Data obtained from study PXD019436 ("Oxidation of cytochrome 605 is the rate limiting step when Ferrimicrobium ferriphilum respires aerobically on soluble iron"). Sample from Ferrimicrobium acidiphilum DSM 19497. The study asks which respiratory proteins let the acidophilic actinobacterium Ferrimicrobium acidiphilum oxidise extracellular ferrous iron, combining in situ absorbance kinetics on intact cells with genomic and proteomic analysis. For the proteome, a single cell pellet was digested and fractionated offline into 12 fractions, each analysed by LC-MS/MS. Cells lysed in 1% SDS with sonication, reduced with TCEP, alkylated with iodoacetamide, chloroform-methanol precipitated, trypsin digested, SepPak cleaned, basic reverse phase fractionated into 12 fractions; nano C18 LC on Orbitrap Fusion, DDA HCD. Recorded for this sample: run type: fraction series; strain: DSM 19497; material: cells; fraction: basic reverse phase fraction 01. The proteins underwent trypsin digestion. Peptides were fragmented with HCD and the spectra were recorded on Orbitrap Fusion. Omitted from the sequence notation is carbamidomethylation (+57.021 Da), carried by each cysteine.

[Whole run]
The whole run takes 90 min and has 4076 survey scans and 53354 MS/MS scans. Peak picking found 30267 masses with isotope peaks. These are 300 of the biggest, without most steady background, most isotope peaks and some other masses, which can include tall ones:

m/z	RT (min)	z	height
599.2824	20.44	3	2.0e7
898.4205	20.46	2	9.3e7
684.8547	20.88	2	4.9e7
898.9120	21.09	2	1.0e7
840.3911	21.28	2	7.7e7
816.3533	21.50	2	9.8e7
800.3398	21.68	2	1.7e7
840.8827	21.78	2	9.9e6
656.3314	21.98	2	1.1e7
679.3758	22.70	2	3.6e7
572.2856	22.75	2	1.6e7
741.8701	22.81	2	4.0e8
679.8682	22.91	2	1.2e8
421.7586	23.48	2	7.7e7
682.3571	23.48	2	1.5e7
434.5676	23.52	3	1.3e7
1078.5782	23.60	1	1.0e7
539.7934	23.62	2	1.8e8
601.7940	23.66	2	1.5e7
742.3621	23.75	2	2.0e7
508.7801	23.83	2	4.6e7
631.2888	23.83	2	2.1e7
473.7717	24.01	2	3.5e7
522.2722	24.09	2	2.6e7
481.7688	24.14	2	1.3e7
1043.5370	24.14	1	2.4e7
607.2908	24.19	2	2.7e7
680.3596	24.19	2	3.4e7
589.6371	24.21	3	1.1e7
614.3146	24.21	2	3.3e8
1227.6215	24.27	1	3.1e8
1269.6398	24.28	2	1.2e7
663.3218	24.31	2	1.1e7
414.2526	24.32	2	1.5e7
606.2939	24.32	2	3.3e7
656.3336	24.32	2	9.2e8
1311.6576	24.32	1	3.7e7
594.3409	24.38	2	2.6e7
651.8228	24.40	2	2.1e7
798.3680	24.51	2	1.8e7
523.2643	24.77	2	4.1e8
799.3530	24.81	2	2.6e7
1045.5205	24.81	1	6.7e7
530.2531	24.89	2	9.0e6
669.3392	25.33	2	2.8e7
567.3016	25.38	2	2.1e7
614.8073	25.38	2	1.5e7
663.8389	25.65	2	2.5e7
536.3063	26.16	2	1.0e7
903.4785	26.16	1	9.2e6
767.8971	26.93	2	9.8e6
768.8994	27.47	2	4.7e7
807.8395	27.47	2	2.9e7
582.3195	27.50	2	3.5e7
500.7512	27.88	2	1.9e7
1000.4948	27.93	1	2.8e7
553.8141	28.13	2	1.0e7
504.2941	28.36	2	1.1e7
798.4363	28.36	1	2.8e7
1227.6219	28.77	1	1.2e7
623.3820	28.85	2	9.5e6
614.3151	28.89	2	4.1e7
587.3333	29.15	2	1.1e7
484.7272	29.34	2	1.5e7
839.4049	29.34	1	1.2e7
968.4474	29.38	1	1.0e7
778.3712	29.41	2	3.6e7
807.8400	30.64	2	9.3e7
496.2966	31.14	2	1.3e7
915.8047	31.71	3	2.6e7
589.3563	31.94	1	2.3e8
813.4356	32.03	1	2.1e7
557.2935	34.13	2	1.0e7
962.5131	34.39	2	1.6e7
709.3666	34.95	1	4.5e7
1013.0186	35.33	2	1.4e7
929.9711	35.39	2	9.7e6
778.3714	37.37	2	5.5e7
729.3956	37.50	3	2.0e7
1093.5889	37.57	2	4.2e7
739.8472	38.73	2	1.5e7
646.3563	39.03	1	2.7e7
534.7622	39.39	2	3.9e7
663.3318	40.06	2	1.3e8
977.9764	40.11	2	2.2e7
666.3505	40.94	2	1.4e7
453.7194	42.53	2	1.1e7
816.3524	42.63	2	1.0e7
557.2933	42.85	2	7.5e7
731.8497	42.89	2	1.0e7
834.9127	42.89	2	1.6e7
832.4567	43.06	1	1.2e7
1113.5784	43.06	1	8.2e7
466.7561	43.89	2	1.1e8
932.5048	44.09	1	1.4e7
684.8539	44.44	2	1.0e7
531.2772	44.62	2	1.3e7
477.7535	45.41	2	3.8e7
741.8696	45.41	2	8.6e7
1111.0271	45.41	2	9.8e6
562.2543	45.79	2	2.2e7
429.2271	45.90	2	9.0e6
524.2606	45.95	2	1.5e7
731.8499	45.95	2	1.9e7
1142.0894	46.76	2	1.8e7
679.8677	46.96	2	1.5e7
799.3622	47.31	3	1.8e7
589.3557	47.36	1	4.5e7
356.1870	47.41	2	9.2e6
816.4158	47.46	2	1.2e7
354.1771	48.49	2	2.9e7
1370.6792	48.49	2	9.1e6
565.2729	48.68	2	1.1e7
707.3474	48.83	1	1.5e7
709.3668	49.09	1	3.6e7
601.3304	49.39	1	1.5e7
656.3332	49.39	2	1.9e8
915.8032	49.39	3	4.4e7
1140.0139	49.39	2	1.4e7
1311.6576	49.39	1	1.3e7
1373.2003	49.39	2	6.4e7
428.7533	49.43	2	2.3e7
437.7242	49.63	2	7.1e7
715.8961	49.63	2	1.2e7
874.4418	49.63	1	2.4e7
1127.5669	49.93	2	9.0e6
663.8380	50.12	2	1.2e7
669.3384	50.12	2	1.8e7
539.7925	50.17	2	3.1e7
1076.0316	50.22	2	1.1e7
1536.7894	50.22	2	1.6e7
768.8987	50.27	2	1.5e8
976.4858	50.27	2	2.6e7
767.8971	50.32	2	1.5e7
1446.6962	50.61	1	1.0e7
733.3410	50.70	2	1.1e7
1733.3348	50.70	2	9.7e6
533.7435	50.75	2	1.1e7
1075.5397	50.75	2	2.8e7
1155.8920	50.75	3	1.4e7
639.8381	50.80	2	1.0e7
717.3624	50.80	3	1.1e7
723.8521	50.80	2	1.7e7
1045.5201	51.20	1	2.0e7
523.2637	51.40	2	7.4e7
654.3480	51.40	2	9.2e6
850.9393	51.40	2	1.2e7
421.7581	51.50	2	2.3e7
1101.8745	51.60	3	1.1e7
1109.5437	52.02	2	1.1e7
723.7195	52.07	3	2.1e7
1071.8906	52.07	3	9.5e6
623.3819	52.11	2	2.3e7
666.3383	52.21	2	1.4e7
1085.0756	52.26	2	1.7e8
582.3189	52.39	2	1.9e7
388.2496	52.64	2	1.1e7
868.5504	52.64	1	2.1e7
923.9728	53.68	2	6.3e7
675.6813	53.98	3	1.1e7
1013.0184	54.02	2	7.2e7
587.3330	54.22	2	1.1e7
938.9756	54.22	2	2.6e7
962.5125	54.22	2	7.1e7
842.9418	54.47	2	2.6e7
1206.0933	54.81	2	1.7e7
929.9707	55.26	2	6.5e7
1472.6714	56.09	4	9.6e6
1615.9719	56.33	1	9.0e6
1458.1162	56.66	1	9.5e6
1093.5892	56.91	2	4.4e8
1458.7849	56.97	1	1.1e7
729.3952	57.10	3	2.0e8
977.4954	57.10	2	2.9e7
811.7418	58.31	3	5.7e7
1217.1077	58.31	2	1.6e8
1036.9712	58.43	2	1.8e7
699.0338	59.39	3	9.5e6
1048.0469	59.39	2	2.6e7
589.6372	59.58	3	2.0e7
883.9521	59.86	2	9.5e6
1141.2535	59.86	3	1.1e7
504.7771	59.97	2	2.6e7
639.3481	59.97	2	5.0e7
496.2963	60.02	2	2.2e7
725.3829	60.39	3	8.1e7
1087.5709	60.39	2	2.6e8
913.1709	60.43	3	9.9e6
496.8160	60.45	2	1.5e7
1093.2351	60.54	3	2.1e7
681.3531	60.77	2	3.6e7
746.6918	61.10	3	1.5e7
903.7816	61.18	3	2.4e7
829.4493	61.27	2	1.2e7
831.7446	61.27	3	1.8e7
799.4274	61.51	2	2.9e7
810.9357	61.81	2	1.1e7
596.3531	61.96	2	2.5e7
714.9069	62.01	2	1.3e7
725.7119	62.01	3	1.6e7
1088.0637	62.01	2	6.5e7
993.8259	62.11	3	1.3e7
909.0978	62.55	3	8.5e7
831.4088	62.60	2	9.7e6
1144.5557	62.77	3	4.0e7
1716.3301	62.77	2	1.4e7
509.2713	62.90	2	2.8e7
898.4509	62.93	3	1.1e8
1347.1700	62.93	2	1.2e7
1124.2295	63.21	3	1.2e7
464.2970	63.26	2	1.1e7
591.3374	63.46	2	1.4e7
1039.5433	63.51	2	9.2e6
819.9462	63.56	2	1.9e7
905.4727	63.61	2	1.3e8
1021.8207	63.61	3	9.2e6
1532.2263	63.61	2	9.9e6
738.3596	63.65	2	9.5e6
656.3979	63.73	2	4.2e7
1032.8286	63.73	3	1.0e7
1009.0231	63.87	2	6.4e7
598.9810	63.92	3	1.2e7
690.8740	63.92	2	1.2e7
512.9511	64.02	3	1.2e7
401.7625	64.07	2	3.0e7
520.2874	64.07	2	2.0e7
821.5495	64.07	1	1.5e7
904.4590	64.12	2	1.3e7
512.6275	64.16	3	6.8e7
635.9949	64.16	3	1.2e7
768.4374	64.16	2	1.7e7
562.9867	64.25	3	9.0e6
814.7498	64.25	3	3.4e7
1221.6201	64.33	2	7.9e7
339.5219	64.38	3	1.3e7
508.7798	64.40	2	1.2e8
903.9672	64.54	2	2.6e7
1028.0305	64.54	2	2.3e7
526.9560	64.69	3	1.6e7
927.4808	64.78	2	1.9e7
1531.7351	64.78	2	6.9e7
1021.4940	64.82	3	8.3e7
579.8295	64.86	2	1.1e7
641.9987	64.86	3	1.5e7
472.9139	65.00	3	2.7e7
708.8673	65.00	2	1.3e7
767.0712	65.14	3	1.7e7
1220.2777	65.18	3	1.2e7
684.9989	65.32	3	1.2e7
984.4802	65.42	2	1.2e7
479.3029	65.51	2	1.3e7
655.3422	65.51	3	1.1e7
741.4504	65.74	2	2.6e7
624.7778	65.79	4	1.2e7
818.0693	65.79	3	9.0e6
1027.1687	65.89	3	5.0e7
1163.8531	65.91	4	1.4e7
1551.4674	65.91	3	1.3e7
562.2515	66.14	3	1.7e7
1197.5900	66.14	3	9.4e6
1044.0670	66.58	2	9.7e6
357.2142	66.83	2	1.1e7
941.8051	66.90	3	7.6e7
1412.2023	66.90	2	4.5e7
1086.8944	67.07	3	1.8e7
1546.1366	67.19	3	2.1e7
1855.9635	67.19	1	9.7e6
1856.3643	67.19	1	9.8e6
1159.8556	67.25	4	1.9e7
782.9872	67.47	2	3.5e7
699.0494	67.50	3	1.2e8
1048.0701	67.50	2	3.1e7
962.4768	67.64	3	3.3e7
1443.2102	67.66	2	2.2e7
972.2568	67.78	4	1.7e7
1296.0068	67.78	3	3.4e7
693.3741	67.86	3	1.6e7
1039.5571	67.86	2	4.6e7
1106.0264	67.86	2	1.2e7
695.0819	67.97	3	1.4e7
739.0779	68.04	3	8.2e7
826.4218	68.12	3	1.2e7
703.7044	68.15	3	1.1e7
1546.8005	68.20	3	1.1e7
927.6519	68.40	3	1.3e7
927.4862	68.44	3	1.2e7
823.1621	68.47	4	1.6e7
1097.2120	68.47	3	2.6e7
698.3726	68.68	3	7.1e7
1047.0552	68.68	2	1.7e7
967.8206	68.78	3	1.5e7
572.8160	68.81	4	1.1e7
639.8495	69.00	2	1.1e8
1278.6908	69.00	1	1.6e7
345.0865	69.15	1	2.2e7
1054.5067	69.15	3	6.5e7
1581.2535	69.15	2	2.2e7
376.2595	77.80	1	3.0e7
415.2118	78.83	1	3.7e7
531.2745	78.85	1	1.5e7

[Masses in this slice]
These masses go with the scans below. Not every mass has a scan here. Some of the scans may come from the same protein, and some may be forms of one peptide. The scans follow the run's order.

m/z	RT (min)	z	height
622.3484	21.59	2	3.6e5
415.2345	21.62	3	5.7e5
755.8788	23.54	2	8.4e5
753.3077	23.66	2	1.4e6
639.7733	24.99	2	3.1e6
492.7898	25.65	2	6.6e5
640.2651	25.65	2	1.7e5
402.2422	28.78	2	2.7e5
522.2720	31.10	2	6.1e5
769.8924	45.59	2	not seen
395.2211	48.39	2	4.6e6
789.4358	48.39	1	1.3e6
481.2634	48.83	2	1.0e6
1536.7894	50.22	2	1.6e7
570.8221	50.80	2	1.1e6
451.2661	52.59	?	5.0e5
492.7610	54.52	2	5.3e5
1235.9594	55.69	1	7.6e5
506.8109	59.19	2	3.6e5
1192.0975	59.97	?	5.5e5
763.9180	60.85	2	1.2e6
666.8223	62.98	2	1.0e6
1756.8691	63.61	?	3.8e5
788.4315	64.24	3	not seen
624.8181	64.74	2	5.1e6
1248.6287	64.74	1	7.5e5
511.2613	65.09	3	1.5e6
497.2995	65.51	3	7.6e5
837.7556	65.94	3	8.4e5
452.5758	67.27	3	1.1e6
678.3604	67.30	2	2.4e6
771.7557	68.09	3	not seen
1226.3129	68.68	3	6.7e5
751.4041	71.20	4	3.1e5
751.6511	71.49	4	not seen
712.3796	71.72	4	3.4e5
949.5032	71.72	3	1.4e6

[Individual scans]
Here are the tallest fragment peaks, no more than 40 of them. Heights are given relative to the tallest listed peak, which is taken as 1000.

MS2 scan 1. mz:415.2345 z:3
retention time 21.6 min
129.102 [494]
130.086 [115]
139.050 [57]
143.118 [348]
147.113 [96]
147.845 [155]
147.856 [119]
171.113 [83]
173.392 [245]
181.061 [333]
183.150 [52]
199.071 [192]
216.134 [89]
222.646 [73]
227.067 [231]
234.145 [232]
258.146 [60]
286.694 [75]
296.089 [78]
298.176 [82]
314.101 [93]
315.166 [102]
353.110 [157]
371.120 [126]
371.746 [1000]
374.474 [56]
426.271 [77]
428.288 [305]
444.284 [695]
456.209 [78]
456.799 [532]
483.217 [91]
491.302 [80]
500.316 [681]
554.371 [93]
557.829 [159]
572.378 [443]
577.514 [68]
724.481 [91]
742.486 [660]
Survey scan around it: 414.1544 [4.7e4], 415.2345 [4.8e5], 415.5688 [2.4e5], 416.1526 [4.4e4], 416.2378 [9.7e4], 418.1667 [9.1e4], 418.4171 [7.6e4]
Suggested sequence: EDSGIGIKPISK, confident, 99%
Protein: Isocitrate dehydrogenase [NADP] (icd2, A0A0D8FUQ2)
What each peak is: {"y1-H2O": 129.102, "y1-NH3": 130.086, "int GI-CO": 143.118, "y1": 147.113, "int GI": 171.113, "y2-H2O": 216.134, "y4 2+": 222.646, "b2-H2O": 227.067, "y2": 234.145, "int SGI": 258.146, "y5 2+": 286.694, "int PIS": 298.176, "b3-H2O": 314.101, "int SGIG": 315.166, "b4-H2O": 371.120, "y7 2+": 371.746, "y4-H2O": 426.271, "y8 2+": 428.288, "y4": 444.284, "y9 2+": 456.799, "y10 2+": 500.316, "y5-H2O": 554.371, "y11 2+": 557.829, "y5": 572.378, "y7-H2O": 724.481, "y7": 742.486}

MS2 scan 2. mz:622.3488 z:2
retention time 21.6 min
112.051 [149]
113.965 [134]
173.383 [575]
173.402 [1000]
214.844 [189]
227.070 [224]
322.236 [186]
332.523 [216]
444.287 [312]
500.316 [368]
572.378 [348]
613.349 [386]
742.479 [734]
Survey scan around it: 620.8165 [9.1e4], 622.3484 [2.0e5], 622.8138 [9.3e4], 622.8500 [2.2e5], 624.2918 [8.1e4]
Same neutral mass as scan 1, at another charge and at about the same time. Recurring here: that scan's y4, y5, y7 and y10 2+.
Suggested sequence: EDSGIGIKPISK, fairly confident, 90%
Protein: Isocitrate dehydrogenase [NADP] (icd2, A0A0D8FUQ2)
What each peak is: {"b2-H2O": 227.070, "y4": 444.287, "y10 2+": 500.316, "y5": 572.378, "prec-H2O 2+": 613.349, "y7": 742.479}

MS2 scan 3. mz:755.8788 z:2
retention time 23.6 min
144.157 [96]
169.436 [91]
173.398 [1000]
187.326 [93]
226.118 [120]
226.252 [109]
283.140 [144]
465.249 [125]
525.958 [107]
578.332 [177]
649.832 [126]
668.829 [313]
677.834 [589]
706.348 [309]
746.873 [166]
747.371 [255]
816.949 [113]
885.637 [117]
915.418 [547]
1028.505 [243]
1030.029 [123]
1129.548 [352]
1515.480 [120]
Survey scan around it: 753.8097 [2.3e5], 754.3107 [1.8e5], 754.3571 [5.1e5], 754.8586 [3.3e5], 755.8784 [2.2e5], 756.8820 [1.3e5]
Suggested sequence: none found

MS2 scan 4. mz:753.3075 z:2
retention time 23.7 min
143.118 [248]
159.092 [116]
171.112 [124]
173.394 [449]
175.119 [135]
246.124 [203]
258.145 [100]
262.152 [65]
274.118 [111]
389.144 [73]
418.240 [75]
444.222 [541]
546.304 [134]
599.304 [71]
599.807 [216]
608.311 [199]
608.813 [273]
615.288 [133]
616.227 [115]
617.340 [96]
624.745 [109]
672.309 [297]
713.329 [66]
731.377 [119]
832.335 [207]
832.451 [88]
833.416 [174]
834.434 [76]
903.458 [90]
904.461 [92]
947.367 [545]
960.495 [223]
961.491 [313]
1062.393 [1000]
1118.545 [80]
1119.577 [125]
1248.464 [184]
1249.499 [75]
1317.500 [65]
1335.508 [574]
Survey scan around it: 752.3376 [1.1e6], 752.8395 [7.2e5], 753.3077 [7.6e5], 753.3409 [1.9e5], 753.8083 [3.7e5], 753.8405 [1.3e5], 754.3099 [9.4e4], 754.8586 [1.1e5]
Suggested sequence: AVSWDDCGGNPGDR, confident, 99%
Protein: Isocitrate dehydrogenase [NADP] (icd2, A0A0D8FUQ2)
What each peak is: {"a2": 143.118, "imm. W": 159.092, "b2": 171.112, "y1": 175.119, "int SW-CO": 246.124, "b3": 258.145, "int SW": 274.118, "int SWD": 389.144, "b4": 444.222, "y6": 615.288, "y11-NH3 2+": 616.227, "y11 2+": 624.745, "y7": 672.309, "y8": 832.335, "y9": 947.367, "b10": 1062.393, "y11": 1248.464, "y12-H2O": 1317.500, "y12": 1335.508}

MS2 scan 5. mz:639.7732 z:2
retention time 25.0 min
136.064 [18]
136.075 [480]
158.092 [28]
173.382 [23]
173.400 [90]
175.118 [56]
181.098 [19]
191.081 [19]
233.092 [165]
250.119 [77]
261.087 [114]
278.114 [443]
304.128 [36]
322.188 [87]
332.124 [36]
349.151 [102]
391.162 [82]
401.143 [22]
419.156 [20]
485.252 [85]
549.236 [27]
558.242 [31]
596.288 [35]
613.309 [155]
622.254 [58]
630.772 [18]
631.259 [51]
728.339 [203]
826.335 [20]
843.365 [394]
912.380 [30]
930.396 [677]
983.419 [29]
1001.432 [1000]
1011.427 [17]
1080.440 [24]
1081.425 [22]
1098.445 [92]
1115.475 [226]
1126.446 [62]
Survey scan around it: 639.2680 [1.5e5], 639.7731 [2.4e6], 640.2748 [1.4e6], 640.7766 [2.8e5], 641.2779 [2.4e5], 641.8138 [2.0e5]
Suggested sequence: YNASDDQYFR, confident, 99%
Protein: Superoxide dismutase [Ni] (sodN, A0A0D8FWJ3)
What each peak is: {"imm. Y": 136.075, "y1-NH3": 158.092, "y1": 175.118, "a2": 250.119, "b2-NH3": 261.087, "b2": 278.114, "y2": 322.188, "b3-NH3": 332.124, "b3": 349.151, "b4-NH3": 419.156, "y3": 485.252, "y9-H2O 2+": 549.236, "y9 2+": 558.242, "y4-NH3": 596.288, "y4": 613.309, "prec-H2O 2+": 630.772, "prec-NH3 2+": 631.259, "y5": 728.339, "y6-NH3": 826.335, "y6": 843.365, "y7-H2O": 912.380, "y7": 930.396, "y8-H2O": 983.419, "y8": 1001.432, "y9-NH3": 1098.445, "y9": 1115.475}

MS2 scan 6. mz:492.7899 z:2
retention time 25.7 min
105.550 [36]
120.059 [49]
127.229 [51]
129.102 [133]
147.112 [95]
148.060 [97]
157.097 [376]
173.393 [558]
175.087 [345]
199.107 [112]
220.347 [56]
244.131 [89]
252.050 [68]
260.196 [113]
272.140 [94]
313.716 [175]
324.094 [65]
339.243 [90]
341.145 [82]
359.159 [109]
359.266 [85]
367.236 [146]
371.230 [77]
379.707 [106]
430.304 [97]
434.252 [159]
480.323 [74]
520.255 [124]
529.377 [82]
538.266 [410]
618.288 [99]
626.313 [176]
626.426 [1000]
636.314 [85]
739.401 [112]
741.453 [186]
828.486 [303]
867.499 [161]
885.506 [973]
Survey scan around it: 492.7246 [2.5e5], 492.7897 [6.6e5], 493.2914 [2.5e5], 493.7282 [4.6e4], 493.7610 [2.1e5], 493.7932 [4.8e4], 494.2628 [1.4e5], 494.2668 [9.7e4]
Suggested sequence: VGSDPVAVLK, confident, 99%
Protein: Small ribosomal subunit protein uS7 (rpsG, A0A0D8FWS8)
What each peak is: {"a2": 129.102, "y1": 147.112, "b2": 157.097, "b3": 244.131, "y2": 260.196, "y6 2+": 313.716, "b4-H2O": 341.145, "b4": 359.159, "y3": 359.266, "int PVAV": 367.236, "y7 2+": 371.230, "y4": 430.304, "y9-H2O 2+": 434.252, "int PVAVL": 480.323, "y5": 529.377, "b7": 626.313, "y6": 626.426, "y7": 741.453, "y8": 828.486, "y9-H2O": 867.499, "y9": 885.506}

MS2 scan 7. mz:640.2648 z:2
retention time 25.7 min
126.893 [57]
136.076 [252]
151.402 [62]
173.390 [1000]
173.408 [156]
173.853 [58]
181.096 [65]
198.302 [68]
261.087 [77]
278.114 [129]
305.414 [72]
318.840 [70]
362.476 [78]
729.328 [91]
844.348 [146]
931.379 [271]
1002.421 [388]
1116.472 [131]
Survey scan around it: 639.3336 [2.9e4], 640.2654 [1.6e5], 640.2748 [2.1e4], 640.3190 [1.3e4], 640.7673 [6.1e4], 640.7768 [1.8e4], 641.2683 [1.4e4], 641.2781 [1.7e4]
Relative to scan 5, the neutral mass is about 0.98 Da heavier. Shared peaks include scan 5's b2. Moved by the same mass: scan 5's y5 to 729.328, y6 to 844.348, y7 to 931.379, y8 to 1002.421, y9 to 1116.472.
Suggested sequence: YNASDDQ[+0.9840]YFR, fairly confident, 90%
Protein: Superoxide dismutase [Ni] (sodN, A0A0D8FWJ3)
What each peak is: {"imm. Y": 136.076, "b2-NH3": 261.087, "b2": 278.114, "y5": 729.328, "y6": 844.348, "y7": 931.379, "y8": 1002.421, "y9": 1116.472}

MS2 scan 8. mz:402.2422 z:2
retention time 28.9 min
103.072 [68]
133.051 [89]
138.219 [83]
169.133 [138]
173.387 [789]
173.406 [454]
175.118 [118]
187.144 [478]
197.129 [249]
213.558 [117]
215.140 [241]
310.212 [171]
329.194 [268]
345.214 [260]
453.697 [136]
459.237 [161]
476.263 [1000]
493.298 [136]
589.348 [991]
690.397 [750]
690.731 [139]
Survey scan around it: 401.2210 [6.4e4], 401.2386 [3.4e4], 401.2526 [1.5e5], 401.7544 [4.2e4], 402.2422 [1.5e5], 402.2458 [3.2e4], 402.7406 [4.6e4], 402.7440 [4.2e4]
Suggested sequence: ITIFGPR, confident, 99%
Protein: Cysteine desulfurase (sufS, A0A0D8FY97)
What each peak is: {"y1": 175.118, "a2": 187.144, "b2-H2O": 197.129, "b2": 215.140, "b3-H2O": 310.212, "y3": 329.194, "y4-NH3": 459.237, "y4": 476.263, "y5": 589.348, "y6": 690.397}

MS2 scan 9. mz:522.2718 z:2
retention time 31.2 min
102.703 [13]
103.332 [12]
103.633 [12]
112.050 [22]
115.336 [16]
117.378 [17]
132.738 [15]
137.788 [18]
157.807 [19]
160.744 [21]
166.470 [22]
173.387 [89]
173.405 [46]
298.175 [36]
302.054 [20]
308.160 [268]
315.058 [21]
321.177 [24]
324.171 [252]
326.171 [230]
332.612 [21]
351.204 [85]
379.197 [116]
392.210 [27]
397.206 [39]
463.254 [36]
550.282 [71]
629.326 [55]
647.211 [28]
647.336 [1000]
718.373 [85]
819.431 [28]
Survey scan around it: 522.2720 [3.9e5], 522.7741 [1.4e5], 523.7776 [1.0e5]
Suggested sequence: no peptide assigned

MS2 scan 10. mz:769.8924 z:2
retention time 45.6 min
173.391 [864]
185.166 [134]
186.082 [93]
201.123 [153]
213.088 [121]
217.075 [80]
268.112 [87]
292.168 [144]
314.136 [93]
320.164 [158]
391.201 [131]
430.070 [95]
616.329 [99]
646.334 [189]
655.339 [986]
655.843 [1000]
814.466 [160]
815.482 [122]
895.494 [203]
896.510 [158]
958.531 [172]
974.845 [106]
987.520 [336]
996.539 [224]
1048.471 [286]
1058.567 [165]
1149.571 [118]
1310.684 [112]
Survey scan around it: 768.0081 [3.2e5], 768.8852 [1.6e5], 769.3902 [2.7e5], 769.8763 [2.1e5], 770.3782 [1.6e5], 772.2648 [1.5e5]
Suggested sequence: unassigned

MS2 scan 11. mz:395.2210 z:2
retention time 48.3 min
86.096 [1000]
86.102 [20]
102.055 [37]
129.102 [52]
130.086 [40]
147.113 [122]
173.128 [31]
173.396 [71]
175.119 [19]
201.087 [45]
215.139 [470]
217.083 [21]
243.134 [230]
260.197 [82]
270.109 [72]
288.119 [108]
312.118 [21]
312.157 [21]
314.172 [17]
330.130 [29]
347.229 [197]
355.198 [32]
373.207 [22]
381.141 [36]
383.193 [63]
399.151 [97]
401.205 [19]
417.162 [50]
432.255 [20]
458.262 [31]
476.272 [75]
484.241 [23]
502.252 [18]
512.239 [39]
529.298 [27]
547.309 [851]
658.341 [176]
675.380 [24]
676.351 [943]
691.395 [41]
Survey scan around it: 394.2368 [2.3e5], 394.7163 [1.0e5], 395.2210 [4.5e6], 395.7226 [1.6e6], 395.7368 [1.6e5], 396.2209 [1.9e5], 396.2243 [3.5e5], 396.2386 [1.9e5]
Suggested sequence: IEAESIK, confident, 99%
Protein: Superoxide dismutase [Ni] (sodN, A0A0D8FWJ3)
What each peak is: {"imm. L/I": 86.096, "imm. E": 102.055, "y1-H2O": 129.102, "y1-NH3": 130.086, "y1": 147.113, "int EA": 201.087, "a2": 215.139, "int ES": 217.083, "b2": 243.134, "y2": 260.197, "int AES-H2O": 270.109, "int AES": 288.119, "int EAE-H2O": 312.118, "b3": 314.172, "int EAE": 330.130, "y3": 347.229, "int AESI": 401.205, "int EAES": 417.162, "y4-H2O": 458.262, "y4": 476.272, "b5-H2O": 512.239, "y5-H2O": 529.298, "y5": 547.309, "y6-H2O": 658.341, "y6": 676.351}

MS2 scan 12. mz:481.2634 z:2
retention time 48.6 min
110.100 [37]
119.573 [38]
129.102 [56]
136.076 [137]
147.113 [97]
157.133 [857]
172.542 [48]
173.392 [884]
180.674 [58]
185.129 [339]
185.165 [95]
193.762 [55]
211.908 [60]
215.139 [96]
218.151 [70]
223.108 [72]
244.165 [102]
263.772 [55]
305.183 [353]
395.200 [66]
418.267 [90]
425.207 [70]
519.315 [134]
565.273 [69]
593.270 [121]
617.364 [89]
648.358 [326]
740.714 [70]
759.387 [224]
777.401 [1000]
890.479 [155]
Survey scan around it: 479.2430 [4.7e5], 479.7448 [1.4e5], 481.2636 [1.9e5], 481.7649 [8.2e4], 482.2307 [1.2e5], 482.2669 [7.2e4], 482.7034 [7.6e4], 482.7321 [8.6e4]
Suggested sequence: ALEETISAK, confident, 99%
Protein: Isocitrate dehydrogenase [NADP] (icd2, A0A0D8FUQ2)
What each peak is: {"y1-H2O": 129.102, "y1": 147.113, "a2": 157.133, "b2": 185.129, "int TI": 215.139, "y2": 218.151, "y3": 305.183, "y4": 418.267, "b4-H2O": 425.207, "y5": 519.315, "y6": 648.358, "y7-H2O": 759.387, "y7": 777.401, "y8": 890.479}

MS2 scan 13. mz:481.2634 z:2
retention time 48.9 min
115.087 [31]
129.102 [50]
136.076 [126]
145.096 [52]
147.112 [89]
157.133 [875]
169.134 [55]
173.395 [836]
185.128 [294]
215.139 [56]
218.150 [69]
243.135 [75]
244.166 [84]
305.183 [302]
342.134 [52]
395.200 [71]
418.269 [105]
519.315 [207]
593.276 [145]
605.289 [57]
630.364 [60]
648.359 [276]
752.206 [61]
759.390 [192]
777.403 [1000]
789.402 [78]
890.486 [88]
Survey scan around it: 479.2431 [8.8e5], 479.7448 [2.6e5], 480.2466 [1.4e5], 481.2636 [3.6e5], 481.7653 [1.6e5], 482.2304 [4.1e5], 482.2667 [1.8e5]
Same precursor as scan 12 and at about the same time. Recurring here: that scan's y1, y2, y3, y4, y5, y6, y7 and y8.
Suggested sequence: ALEETISAK, confident, 99%
Protein: Isocitrate dehydrogenase [NADP] (icd2, A0A0D8FUQ2)
What each peak is: {"y1-H2O": 129.102, "y1": 147.112, "a2": 157.133, "b2": 185.128, "int TI": 215.139, "y2": 218.150, "int LE": 243.135, "y3": 305.183, "y4": 418.269, "y5": 519.315, "y6": 648.359, "y7-H2O": 759.390, "y7": 777.403, "y8": 890.486}

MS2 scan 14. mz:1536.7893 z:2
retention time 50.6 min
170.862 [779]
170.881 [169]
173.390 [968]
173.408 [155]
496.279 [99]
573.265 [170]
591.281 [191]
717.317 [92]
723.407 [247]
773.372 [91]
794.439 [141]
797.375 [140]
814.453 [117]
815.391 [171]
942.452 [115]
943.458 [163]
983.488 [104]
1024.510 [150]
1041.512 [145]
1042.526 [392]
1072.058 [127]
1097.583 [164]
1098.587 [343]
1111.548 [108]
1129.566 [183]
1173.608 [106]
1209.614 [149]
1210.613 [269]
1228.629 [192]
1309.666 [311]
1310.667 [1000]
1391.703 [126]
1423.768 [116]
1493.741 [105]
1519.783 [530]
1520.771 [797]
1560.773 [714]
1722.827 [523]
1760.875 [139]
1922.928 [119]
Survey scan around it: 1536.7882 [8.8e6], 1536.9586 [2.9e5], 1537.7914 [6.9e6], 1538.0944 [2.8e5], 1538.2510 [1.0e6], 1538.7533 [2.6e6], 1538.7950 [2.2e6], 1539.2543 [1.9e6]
Suggested sequence: unidentified

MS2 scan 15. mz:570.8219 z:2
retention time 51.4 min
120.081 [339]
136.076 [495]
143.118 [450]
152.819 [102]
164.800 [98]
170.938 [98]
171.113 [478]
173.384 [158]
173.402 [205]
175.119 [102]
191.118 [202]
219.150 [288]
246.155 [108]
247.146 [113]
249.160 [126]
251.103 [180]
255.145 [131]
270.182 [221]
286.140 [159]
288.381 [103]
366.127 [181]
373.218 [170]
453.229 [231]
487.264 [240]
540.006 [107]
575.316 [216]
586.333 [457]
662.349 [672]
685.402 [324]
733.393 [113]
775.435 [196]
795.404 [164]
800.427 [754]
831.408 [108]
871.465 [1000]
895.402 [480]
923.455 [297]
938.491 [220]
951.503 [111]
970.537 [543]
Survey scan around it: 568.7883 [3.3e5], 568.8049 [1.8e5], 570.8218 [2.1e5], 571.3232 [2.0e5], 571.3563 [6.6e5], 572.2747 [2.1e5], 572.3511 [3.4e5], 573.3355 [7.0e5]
Suggested sequence: AVVADVVNPTR, confident, 99%
Protein: Cell shape-determining protein MreC (mreC, A0A0D8FXX3)
What each peak is: {"a2": 143.118, "b2": 171.113, "y1": 175.119, "b3": 270.182, "int VAD": 286.140, "y3": 373.218, "y4": 487.264, "y5": 586.333, "y6": 685.402, "y7": 800.427, "y8": 871.465, "y9": 970.537}

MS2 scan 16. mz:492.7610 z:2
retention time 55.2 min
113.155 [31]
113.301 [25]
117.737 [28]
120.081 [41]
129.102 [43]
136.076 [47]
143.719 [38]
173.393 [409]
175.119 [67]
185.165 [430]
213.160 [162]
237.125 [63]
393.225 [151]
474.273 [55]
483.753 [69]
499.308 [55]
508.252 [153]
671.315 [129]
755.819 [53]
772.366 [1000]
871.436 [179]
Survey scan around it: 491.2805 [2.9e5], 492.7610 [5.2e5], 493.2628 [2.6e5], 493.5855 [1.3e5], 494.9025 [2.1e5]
Suggested sequence: IVTYDFAR, confident, 99%
Protein: Isocitrate dehydrogenase [NADP] (icd2, A0A0D8FUQ2)
What each peak is: {"imm. F": 120.081, "imm. Y": 136.076, "y1": 175.119, "a2": 185.165, "b2": 213.160, "y3": 393.225, "prec-H2O 2+": 483.753, "y4": 508.252, "y5": 671.315, "y6": 772.366, "y7": 871.436}

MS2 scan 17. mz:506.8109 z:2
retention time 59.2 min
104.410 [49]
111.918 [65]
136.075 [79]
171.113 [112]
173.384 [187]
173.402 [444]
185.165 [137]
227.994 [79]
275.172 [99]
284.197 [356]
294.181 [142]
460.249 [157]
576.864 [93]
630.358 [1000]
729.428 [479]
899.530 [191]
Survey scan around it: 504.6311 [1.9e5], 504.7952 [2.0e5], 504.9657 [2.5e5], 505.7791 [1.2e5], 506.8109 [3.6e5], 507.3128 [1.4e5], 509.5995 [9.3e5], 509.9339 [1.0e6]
Suggested sequence: LGLVGLANAGK, confident, 99%
Protein: Ribosome-binding ATPase YchF (ychF, A0A0D8FXZ4)
What each peak is: {"b2": 171.113, "y3": 275.172, "b3": 284.197, "y5": 460.249, "y7": 630.358, "y8": 729.428, "y10": 899.530}

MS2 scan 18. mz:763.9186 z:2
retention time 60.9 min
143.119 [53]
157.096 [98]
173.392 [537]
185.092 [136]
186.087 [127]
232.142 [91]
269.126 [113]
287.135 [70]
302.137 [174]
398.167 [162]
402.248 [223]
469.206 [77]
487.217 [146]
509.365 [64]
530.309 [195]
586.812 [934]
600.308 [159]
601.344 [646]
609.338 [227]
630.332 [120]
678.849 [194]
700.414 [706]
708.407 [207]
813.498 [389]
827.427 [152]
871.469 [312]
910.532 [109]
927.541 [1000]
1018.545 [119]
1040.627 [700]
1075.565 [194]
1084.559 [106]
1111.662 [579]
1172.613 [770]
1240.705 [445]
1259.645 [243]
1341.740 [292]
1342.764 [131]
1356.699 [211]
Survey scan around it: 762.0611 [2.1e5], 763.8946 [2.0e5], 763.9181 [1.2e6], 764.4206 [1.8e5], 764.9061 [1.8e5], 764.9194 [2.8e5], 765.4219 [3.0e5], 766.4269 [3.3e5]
Suggested sequence: NATEALNLVAQGLGR, confident, 99%
Protein: Cysteine desulfurase (sufS, A0A0D8FY97)
What each peak is: {"b2": 186.087, "y2": 232.142, "b3-H2O": 269.126, "b3": 287.135, "int ATE": 302.137, "b4-H2O": 398.167, "y4": 402.248, "b5-H2O": 469.206, "b5": 487.217, "y5": 530.309, "y6": 601.344, "y7": 700.414, "y8": 813.498, "b8": 827.427, "y9": 927.541, "y10": 1040.627, "y11": 1111.662, "y12": 1240.705}
Likely co-fragmented peptide: VAPSPGFYVSYIAR/2 at m/z 763.90, with y5 609.338, y6 708.407, y7 871.469, y8 1018.545, y9 1075.565, y10 1172.613, y11 1259.645, y12 1356.699

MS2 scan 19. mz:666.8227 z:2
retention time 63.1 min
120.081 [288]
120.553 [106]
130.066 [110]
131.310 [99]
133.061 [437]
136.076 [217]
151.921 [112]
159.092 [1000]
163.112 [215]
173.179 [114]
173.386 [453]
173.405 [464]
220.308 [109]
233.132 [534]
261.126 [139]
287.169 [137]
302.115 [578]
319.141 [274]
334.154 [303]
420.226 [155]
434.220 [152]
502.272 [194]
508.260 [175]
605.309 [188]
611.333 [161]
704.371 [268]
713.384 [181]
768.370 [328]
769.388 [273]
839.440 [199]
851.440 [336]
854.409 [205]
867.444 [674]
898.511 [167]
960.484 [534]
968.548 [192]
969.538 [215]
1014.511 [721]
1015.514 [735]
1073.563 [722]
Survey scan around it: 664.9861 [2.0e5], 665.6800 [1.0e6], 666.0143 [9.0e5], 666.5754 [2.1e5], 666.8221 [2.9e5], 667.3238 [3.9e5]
Suggested sequence: YPQLHEVFWN, confident, 99%
Protein: Superoxide dismutase [Ni] (sodN, A0A0D8FWJ3)
What each peak is: {"imm. F": 120.081, "y1": 133.061, "imm. Y": 136.076, "imm. W": 159.092, "a2": 233.132, "b2": 261.126, "y2-NH3": 302.115, "y2": 319.141, "int FW": 334.154, "b7 2+": 434.220, "b4": 502.272, "int PQLHE": 605.309, "b6": 768.370, "a7": 839.440, "b7": 867.444, "b8": 1014.511, "b8 isotope": 1015.514}

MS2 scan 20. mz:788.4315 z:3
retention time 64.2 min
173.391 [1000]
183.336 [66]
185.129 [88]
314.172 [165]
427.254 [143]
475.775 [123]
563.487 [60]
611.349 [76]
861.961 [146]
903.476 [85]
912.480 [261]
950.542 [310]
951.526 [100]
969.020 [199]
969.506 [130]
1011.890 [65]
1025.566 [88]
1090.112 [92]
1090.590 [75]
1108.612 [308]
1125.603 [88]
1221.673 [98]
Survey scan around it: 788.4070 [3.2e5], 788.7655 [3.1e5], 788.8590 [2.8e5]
Suggested sequence: IAELLTESGDLLGTPTAVQHAVK, fairly confident, 90%
Protein: Valine--tRNA ligase (valS, A0A0D8FVX9)
What each peak is: {"b2": 185.129, "b3": 314.172, "b4": 427.254, "y9 2+": 475.775, "y12 2+": 611.349, "y17 2+": 861.961, "y18-H2O 2+": 903.476, "y18 2+": 912.480, "y9": 950.542, "y19 2+": 969.020, "y20 2+": 1025.566, "y11-H2O": 1090.590, "y11": 1108.612, "y22 2+": 1125.603}

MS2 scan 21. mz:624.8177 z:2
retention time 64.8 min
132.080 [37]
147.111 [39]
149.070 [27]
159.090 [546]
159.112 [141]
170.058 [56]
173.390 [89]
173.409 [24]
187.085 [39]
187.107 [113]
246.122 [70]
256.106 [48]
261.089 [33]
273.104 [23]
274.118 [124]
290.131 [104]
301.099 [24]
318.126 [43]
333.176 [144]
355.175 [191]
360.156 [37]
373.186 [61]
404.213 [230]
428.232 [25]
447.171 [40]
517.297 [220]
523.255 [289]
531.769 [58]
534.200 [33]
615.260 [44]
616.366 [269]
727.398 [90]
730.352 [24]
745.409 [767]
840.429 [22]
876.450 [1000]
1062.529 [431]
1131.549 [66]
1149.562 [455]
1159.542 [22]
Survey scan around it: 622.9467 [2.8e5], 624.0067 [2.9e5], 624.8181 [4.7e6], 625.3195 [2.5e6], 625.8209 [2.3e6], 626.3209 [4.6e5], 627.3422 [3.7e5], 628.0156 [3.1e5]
Suggested sequence: VSWMEVLAGEK, confident, 99%
Protein: Isocitrate dehydrogenase [NADP] (icd2, A0A0D8FUQ2)
What each peak is: {"y1": 147.111, "imm. W": 159.090, "a2": 159.112, "b2": 187.107, "int SW-CO": 246.122, "int SW-H2O": 256.106, "int ME": 261.089, "int SW": 274.118, "int WM-CO": 290.131, "int WM": 318.126, "y3": 333.176, "b3-H2O": 355.175, "int MEV": 360.156, "b3": 373.186, "y4": 404.213, "int WME": 447.171, "y5": 517.297, "y9-NH3 2+": 523.255, "y9 2+": 531.769, "int SWME": 534.200, "b5-H2O": 615.260, "y6": 616.366, "y7-H2O": 727.398, "y7": 745.409, "y8": 876.450, "y9": 1062.529, "y10-H2O": 1131.549, "y10": 1149.562}

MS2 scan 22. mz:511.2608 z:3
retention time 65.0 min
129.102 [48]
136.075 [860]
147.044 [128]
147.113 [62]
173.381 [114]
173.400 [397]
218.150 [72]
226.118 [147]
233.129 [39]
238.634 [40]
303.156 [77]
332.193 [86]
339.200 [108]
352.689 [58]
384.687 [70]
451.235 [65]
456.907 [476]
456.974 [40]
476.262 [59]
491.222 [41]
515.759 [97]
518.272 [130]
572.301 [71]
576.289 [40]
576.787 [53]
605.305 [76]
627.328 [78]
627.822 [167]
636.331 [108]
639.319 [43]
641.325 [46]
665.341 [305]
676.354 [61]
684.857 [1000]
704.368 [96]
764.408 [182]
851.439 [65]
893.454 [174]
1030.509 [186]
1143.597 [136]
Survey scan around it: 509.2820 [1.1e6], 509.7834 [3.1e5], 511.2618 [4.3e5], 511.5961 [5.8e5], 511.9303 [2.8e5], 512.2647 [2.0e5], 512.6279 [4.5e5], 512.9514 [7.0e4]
Suggested sequence: YPQLHEVFWNAK, confident, 99%
Protein: Superoxide dismutase [Ni] (sodN, A0A0D8FWJ3)
What each peak is: {"y1-H2O": 129.102, "imm. Y": 136.075, "y1": 147.113, "y2": 218.150, "int PQ": 226.118, "a2": 233.129, "y3": 332.193, "int PQL": 339.200, "b6 2+": 384.687, "y11 3+": 456.907, "int PQLH": 476.262, "y8 2+": 515.759, "y4": 518.272, "y9 2+": 572.301, "int PQLHE": 605.305, "y10-H2O 2+": 627.328, "y10-NH3 2+": 627.822, "y10 2+": 636.331, "b5": 639.319, "y5": 665.341, "y11 2+": 684.857, "int PQLHEV": 704.368, "y6": 764.408, "y7": 893.454, "y8": 1030.509, "y9": 1143.597}

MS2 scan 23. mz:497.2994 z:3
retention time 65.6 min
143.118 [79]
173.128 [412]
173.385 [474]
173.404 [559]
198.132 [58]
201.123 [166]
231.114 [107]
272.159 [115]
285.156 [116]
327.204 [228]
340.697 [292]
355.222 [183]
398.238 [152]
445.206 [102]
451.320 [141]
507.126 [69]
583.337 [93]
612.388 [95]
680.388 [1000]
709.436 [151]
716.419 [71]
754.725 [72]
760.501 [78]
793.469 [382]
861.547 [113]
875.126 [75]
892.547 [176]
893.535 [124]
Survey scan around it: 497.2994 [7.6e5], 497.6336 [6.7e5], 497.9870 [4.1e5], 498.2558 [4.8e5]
Suggested sequence: SLAVNLVIPGTHIR, fairly confident, 90%
Protein: Cell shape-determining protein MreC (mreC, A0A0D8FXX3)
What each peak is: {"a2": 173.128, "b2": 201.123, "b3": 272.159, "int AVN": 285.156, "int VNL": 327.204, "y6 2+": 340.697, "int LAVN": 398.238, "y5": 583.337, "y6": 680.388, "y7": 793.469, "y8": 892.547}

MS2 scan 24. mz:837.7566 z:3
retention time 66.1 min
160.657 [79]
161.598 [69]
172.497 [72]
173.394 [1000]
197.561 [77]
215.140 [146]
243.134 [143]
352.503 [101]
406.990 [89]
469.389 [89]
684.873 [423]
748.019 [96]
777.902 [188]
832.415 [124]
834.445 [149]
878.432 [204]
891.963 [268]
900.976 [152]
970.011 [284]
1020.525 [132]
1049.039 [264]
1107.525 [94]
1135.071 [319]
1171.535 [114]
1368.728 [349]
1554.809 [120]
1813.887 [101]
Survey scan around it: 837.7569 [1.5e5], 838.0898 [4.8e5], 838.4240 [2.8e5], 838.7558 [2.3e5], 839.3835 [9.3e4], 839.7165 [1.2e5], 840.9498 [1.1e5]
Suggested sequence: IEGDGTGVDIWPAAQHVFDTALAK, fairly confident, 90%
Protein: Isocitrate dehydrogenase [NADP] (icd2, A0A0D8FUQ2)
What each peak is: {"a2": 215.140, "b2": 243.134, "y13 2+": 684.873, "y14 2+": 777.902, "y15 2+": 834.445, "y16 2+": 891.963, "y18 2+": 970.011, "y19 2+": 1020.525, "y20 2+": 1049.039, "y22 2+": 1135.071, "y13": 1368.728, "y14": 1554.809}

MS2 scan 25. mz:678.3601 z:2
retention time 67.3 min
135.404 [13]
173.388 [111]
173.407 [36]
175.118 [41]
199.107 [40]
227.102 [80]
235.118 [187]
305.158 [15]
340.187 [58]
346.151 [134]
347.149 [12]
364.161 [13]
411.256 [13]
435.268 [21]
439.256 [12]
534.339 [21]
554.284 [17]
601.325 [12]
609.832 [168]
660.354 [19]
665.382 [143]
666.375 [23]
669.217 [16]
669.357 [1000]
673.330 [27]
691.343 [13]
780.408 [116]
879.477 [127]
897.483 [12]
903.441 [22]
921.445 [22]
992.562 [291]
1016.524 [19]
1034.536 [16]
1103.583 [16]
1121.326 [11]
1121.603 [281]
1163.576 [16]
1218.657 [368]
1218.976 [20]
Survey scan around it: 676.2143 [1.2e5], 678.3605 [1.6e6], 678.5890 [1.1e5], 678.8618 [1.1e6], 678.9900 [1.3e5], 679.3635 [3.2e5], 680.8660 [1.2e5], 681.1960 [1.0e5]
Suggested sequence: HPELVDMVIFR, confident, 99%
Protein: Isocitrate dehydrogenase [NADP] (icd2, A0A0D8FUQ2)
What each peak is: {"y1": 175.118, "int PE-CO": 199.107, "int PE": 227.102, "b2": 235.118, "y2-NH3": 305.158, "int PEL": 340.187, "b3-H2O": 346.151, "b3": 364.161, "y3": 435.268, "int PELV": 439.256, "y4": 534.339, "int PELVD": 554.284, "y10-NH3 2+": 601.325, "y10 2+": 609.832, "y5": 665.382, "prec-H2O 2+": 669.357, "b6-H2O": 673.330, "b6": 691.343, "y6": 780.408, "y7": 879.477, "b8-H2O": 903.441, "b8": 921.445, "y8": 992.562, "b9-H2O": 1016.524, "b9": 1034.536, "y9-H2O": 1103.583, "y9": 1121.603, "y10": 1218.657}

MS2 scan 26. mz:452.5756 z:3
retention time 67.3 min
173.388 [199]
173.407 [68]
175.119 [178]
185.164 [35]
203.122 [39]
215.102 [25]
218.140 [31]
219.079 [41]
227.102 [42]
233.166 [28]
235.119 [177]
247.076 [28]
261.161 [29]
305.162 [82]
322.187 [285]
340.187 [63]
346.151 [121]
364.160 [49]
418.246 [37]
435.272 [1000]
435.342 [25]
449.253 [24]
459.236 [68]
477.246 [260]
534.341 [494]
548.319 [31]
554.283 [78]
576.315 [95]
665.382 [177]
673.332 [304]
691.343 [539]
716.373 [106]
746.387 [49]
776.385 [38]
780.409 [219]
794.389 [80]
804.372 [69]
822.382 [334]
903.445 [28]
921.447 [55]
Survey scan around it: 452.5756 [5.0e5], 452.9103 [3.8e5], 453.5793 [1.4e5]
Same neutral mass as scan 25, in a different charge state and at about the same time. Shared peaks include scan 25's b3, b6, b8, y1, y3, y4, y5 and y6.
Suggested sequence: HPELVDMVIFR, confident, 99%
Protein: Isocitrate dehydrogenase [NADP] (icd2, A0A0D8FUQ2)
What each peak is: {"y1": 175.119, "int VD": 215.102, "y3 2+": 218.140, "int DM-CO": 219.079, "int PE": 227.102, "int IF-CO": 233.166, "b2": 235.119, "int DM": 247.076, "int IF": 261.161, "y2-NH3": 305.162, "y2": 322.187, "int PEL": 340.187, "b3-H2O": 346.151, "b3": 364.160, "y3-NH3": 418.246, "y3": 435.272, "a4": 449.253, "b4-H2O": 459.236, "b4": 477.246, "y4": 534.341, "a5": 548.319, "int PELVD": 554.283, "b5": 576.315, "y5": 665.382, "b6-H2O": 673.332, "b6": 691.343, "y6": 780.409, "a7": 794.389, "b7-H2O": 804.372, "b7": 822.382, "b8-H2O": 903.445, "b8": 921.447}

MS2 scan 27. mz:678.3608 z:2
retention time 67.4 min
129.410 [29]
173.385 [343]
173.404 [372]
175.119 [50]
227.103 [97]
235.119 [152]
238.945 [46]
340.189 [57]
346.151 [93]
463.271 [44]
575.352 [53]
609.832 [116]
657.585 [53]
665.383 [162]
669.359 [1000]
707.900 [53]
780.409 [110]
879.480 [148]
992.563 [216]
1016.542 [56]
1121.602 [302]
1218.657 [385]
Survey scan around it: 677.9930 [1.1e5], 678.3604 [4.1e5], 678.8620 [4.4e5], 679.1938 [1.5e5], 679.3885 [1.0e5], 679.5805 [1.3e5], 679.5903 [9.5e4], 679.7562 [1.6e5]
The same precursor as scan 25 and at about the same time. Recurring here: that scan's y1, y5, y6, y7, y8, y9, y10 and y10 2+.
Suggested sequence: HPELVDMVIFR, confident, 99%
Protein: Isocitrate dehydrogenase [NADP] (icd2, A0A0D8FUQ2)
What each peak is: {"y1": 175.119, "int PE": 227.103, "b2": 235.119, "int PEL": 340.189, "b3-H2O": 346.151, "y10 2+": 609.832, "y5": 665.383, "prec-H2O 2+": 669.359, "y6": 780.409, "y7": 879.480, "y8": 992.563, "y9": 1121.602, "y10": 1218.657}

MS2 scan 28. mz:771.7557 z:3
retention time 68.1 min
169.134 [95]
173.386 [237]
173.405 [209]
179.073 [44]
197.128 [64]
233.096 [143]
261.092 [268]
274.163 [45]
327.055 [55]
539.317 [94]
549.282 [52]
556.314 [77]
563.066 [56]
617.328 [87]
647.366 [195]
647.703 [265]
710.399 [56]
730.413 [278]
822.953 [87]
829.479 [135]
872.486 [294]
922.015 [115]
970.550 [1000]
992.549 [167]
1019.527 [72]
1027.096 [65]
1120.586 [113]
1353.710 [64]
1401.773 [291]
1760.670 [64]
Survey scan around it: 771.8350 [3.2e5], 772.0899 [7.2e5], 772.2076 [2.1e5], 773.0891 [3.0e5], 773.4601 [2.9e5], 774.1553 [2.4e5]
Suggested sequence: EMLPVVDKPAIQYVIEEAIR, confident, 99%
Protein: UTP--glucose-1-phosphate uridylyltransferase (gtaB, A0A0D8FWZ8)
What each peak is: {"int PV-CO": 169.134, "int PV": 197.128, "a2": 233.096, "b2": 261.092, "int PVVDK": 539.317, "y5": 617.328, "y17 3+": 647.366, "y17 3+ isotope": 647.703, "y6": 730.413, "y14 2+": 822.953, "y7": 829.479, "y15 2+": 872.486, "y16 2+": 922.015, "y17 2+": 970.550, "y8": 992.549, "y18 2+": 1027.096, "y12": 1401.773}

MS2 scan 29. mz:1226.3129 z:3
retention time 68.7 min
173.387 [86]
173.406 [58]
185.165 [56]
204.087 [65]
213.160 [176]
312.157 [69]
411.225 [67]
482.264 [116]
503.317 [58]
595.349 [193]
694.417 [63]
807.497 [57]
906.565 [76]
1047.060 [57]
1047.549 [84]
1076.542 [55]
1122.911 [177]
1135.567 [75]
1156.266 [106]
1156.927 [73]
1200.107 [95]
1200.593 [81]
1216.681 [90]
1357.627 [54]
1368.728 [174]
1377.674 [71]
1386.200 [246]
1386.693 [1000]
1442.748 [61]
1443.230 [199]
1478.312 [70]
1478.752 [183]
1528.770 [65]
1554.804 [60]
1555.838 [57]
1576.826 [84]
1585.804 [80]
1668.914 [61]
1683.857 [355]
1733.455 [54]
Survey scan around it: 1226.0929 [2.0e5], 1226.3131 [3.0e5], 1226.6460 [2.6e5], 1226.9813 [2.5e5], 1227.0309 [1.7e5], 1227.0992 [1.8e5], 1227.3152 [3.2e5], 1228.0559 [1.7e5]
Suggested sequence: LVVPVDVALPYIEGDGTGVDIWPAAQHVFDTALAK, tentative, 60%; else something else, tentative, 40%
Protein: Isocitrate dehydrogenase [NADP] (icd2, A0A0D8FUQ2), if the peptide is right
What each peak is: {"a2": 185.165, "b2": 213.160, "y5": 503.317, "b9": 906.565, "y13": 1368.728, "y26-NH3 2+": 1377.674, "y26 2+": 1386.200, "y14": 1554.804}

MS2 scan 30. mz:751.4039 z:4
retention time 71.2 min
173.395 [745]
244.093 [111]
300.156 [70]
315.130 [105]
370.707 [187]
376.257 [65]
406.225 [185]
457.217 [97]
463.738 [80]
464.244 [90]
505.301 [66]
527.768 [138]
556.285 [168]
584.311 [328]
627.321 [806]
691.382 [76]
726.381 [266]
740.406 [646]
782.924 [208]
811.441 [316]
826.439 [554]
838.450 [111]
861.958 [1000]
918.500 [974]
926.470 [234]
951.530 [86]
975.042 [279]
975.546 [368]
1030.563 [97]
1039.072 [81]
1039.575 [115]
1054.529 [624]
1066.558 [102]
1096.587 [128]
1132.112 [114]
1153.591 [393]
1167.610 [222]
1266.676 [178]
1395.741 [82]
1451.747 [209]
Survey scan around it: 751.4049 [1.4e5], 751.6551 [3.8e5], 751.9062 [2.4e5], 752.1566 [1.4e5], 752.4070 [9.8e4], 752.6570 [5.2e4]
Suggested sequence: RANDVAIADQLLASIGQISDIFWETKK, confident, 99%
Protein: Superoxide dismutase [Ni] (sodN, A0A0D8FWJ3)
What each peak is: {"int DQ": 244.093, "int IAD": 300.156, "int ADQ": 315.130, "b7 2+": 370.707, "y3": 376.257, "b8 2+": 406.225, "b4": 457.217, "b9 2+": 463.738, "b9 2+ isotope": 464.244, "y4": 505.301, "b10 2+": 527.768, "b5": 556.285, "b11 2+": 584.311, "b6": 627.321, "y5": 691.382, "y12 2+": 726.381, "b7": 740.406, "y13 2+": 782.924, "b8": 811.441, "y14 2+": 826.439, "y6": 838.450, "y15 2+": 861.958, "y16 2+": 918.500, "b9": 926.470, "y7": 951.530, "y17 2+": 975.042, "y17 2+ isotope": 975.546, "y18-NH3 2+": 1030.563, "y18 2+": 1039.072, "y18 2+ isotope": 1039.575, "b10": 1054.529, "y8": 1066.558, "y19 2+": 1096.587, "y20 2+": 1132.112, "y9": 1153.591, "b11": 1167.610, "y10": 1266.676, "y12": 1451.747}

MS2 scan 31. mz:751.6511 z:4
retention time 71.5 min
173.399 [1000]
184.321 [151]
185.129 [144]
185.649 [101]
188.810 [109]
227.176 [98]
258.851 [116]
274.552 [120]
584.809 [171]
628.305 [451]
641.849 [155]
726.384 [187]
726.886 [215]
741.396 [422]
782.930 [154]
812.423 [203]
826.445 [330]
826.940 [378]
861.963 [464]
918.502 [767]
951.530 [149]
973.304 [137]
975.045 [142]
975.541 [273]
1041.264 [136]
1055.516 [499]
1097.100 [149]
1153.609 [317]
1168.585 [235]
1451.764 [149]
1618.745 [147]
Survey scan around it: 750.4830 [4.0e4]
Relative to scan 30, this peptide measures about 0.99 Da heavier. Shared peaks include that scan's y9, y12, y12 2+, y13 2+, y14 2+, y15 2+, y16 2+ and y17 2+. Moved by the same mass: that scan's b6 to 628.305, b7 to 741.396, b8 to 812.423, b10 to 1055.516, b11 to 1168.585.
Suggested sequence: RAN[+0.9840]DVAIADQLLASIGQISDIFWETKK, fairly confident, 85%; else something else, doubtful, 15%
Protein: Superoxide dismutase [Ni] (sodN, A0A0D8FWJ3)
What each peak is: {"int AI": 185.129, "int LL": 227.176, "b11 2+": 584.809, "b6": 628.305, "y12 2+": 726.384, "y12 2+ isotope": 726.886, "b7": 741.396, "y13 2+": 782.930, "b8": 812.423, "y14 2+": 826.445, "y14 2+ isotope": 826.940, "y15 2+": 861.963, "y16 2+": 918.502, "y7": 951.530, "y17 2+": 975.045, "y17 2+ isotope": 975.541, "b10": 1055.516, "y9": 1153.609, "b11": 1168.585, "y12": 1451.764}

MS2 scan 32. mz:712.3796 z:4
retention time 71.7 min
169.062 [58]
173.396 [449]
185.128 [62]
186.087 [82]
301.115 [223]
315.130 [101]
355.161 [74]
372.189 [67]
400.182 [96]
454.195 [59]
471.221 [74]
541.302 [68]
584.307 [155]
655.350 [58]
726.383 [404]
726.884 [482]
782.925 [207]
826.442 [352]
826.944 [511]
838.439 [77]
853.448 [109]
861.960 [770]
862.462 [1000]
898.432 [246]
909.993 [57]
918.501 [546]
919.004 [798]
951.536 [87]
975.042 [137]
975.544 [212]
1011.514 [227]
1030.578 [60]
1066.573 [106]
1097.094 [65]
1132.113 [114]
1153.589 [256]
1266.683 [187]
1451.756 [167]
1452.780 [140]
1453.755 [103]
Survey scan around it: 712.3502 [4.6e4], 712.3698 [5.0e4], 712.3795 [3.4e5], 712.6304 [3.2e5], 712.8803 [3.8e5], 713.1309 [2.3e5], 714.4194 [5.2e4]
Relative to scan 30, the neutral mass is about 156.10 Da lighter. Shared peaks include scan 30's y12, y12 2+, y13 2+, y14 2+, y15 2+, y16 2+, y17 2+ and y20 2+. Shifted by that mass: scan 30's b4 to 301.115 (b3 here), b5 to 400.182 (b4 here), b6 to 471.221 (b5 here), b7 to 584.307 (b6 here), b8 to 655.350 (b7 here).
Suggested sequence: ANDVAIADQLLASIGQISDIFWETKK, confident, 99%
Protein: Superoxide dismutase [Ni] (sodN, A0A0D8FWJ3)
What each peak is: {"b2-NH3": 169.062, "int AI": 185.128, "b2": 186.087, "b3": 301.115, "int ADQ": 315.130, "a4": 372.189, "b4": 400.182, "b5-NH3": 454.195, "b5": 471.221, "b6": 584.307, "b7": 655.350, "y12 2+": 726.383, "y12 2+ isotope": 726.884, "y13 2+": 782.925, "y14 2+": 826.442, "y14 2+ isotope": 826.944, "y6": 838.439, "y15-NH3 2+": 853.448, "y15 2+": 861.960, "y15 2+ isotope": 862.462, "b9": 898.432, "y16-NH3 2+": 909.993, "y16 2+": 918.501, "y16 2+ isotope": 919.004, "y7": 951.536, "y17 2+": 975.042, "y17 2+ isotope": 975.544, "b10": 1011.514, "y8": 1066.573, "y20 2+": 1132.113, "y9": 1153.589, "y10": 1266.683, "y12": 1451.756, "b15": 1452.780}

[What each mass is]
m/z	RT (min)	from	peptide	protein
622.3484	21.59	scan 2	EDSGIGIKPISK	icd2
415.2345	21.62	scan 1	EDSGIGIKPISK	icd2
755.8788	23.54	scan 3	unknown	-
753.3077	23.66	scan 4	AVSWDDCGGNPGDR	icd2
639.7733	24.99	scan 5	YNASDDQYFR	sodN
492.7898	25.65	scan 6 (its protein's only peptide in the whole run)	VGSDPVAVLK	rpsG (rests on one peptide)
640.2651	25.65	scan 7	YNASDDQ[+0.9840]YFR	sodN
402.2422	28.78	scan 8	ITIFGPR	sufS
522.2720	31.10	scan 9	unknown	-
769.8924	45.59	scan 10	unknown	-
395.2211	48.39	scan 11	IEAESIK	sodN
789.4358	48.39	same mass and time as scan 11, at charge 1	IEAESIK	sodN
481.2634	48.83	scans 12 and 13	ALEETISAK	icd2
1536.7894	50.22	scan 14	unknown	-
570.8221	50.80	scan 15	AVVADVVNPTR	mreC
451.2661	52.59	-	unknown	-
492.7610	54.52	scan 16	IVTYDFAR	icd2
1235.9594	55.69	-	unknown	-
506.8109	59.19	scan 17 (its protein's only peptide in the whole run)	LGLVGLANAGK	ychF (rests on one peptide)
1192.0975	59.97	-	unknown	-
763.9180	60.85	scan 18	NATEALNLVAQGLGR	sufS
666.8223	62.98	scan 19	YPQLHEVFWN	sodN
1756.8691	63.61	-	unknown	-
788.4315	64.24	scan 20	IAELLTESGDLLGTPTAVQHAVK	valS
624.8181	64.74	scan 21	VSWMEVLAGEK	icd2
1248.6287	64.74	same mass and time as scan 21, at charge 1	VSWMEVLAGEK	icd2
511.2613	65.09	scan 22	YPQLHEVFWNAK	sodN
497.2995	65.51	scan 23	SLAVNLVIPGTHIR	mreC
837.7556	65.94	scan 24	IEGDGTGVDIWPAAQHVFDTALAK	icd2
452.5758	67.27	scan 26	HPELVDMVIFR	icd2
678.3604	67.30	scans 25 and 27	HPELVDMVIFR	icd2
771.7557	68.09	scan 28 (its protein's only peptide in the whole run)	EMLPVVDKPAIQYVIEEAIR	gtaB (rests on one peptide)
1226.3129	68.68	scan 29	LVVPVDVALPYIEGDGTGVDIWPAAQHVFDTALAK (uncertain)	icd2, if the peptide is right
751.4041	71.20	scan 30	RANDVAIADQLLASIGQISDIFWETKK	sodN
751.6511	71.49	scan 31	RAN[+0.9840]DVAIADQLLASIGQISDIFWETKK	sodN
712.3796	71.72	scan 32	ANDVAIADQLLASIGQISDIFWETKK	sodN
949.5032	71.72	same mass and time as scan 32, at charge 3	ANDVAIADQLLASIGQISDIFWETKK	sodN

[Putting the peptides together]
- Scans 1, 2, 4, 12, 13, 16, 21, 24, 25, 26 and 27: 7 peptides of Isocitrate dehydrogenase [NADP] (icd2, A0A0D8FUQ2). These scans cover residues 24-47, 52-62, 130-140, 176-187, 241-254 and 361-377 of its 398 residues. Scan 29 may belong here too.
- Scans 5, 7, 11, 19, 22, 30, 31 and 32: 6 peptides of Superoxide dismutase [Ni] (sodN, A0A0D8FWJ3). These scans cover residues 103-109, 115-124, 158-169 and 177-203 of its 203 residues.
- Scans 8 and 18: 2 peptides of Cysteine desulfurase (sufS, A0A0D8FY97). These scans cover residues 99-113 and 329-335 of its 416 residues.
- Scans 15 and 23: 2 peptides of Cell shape-determining protein MreC (mreC, A0A0D8FXX3). These scans cover residues 39-49 and 201-214 of its 277 residues.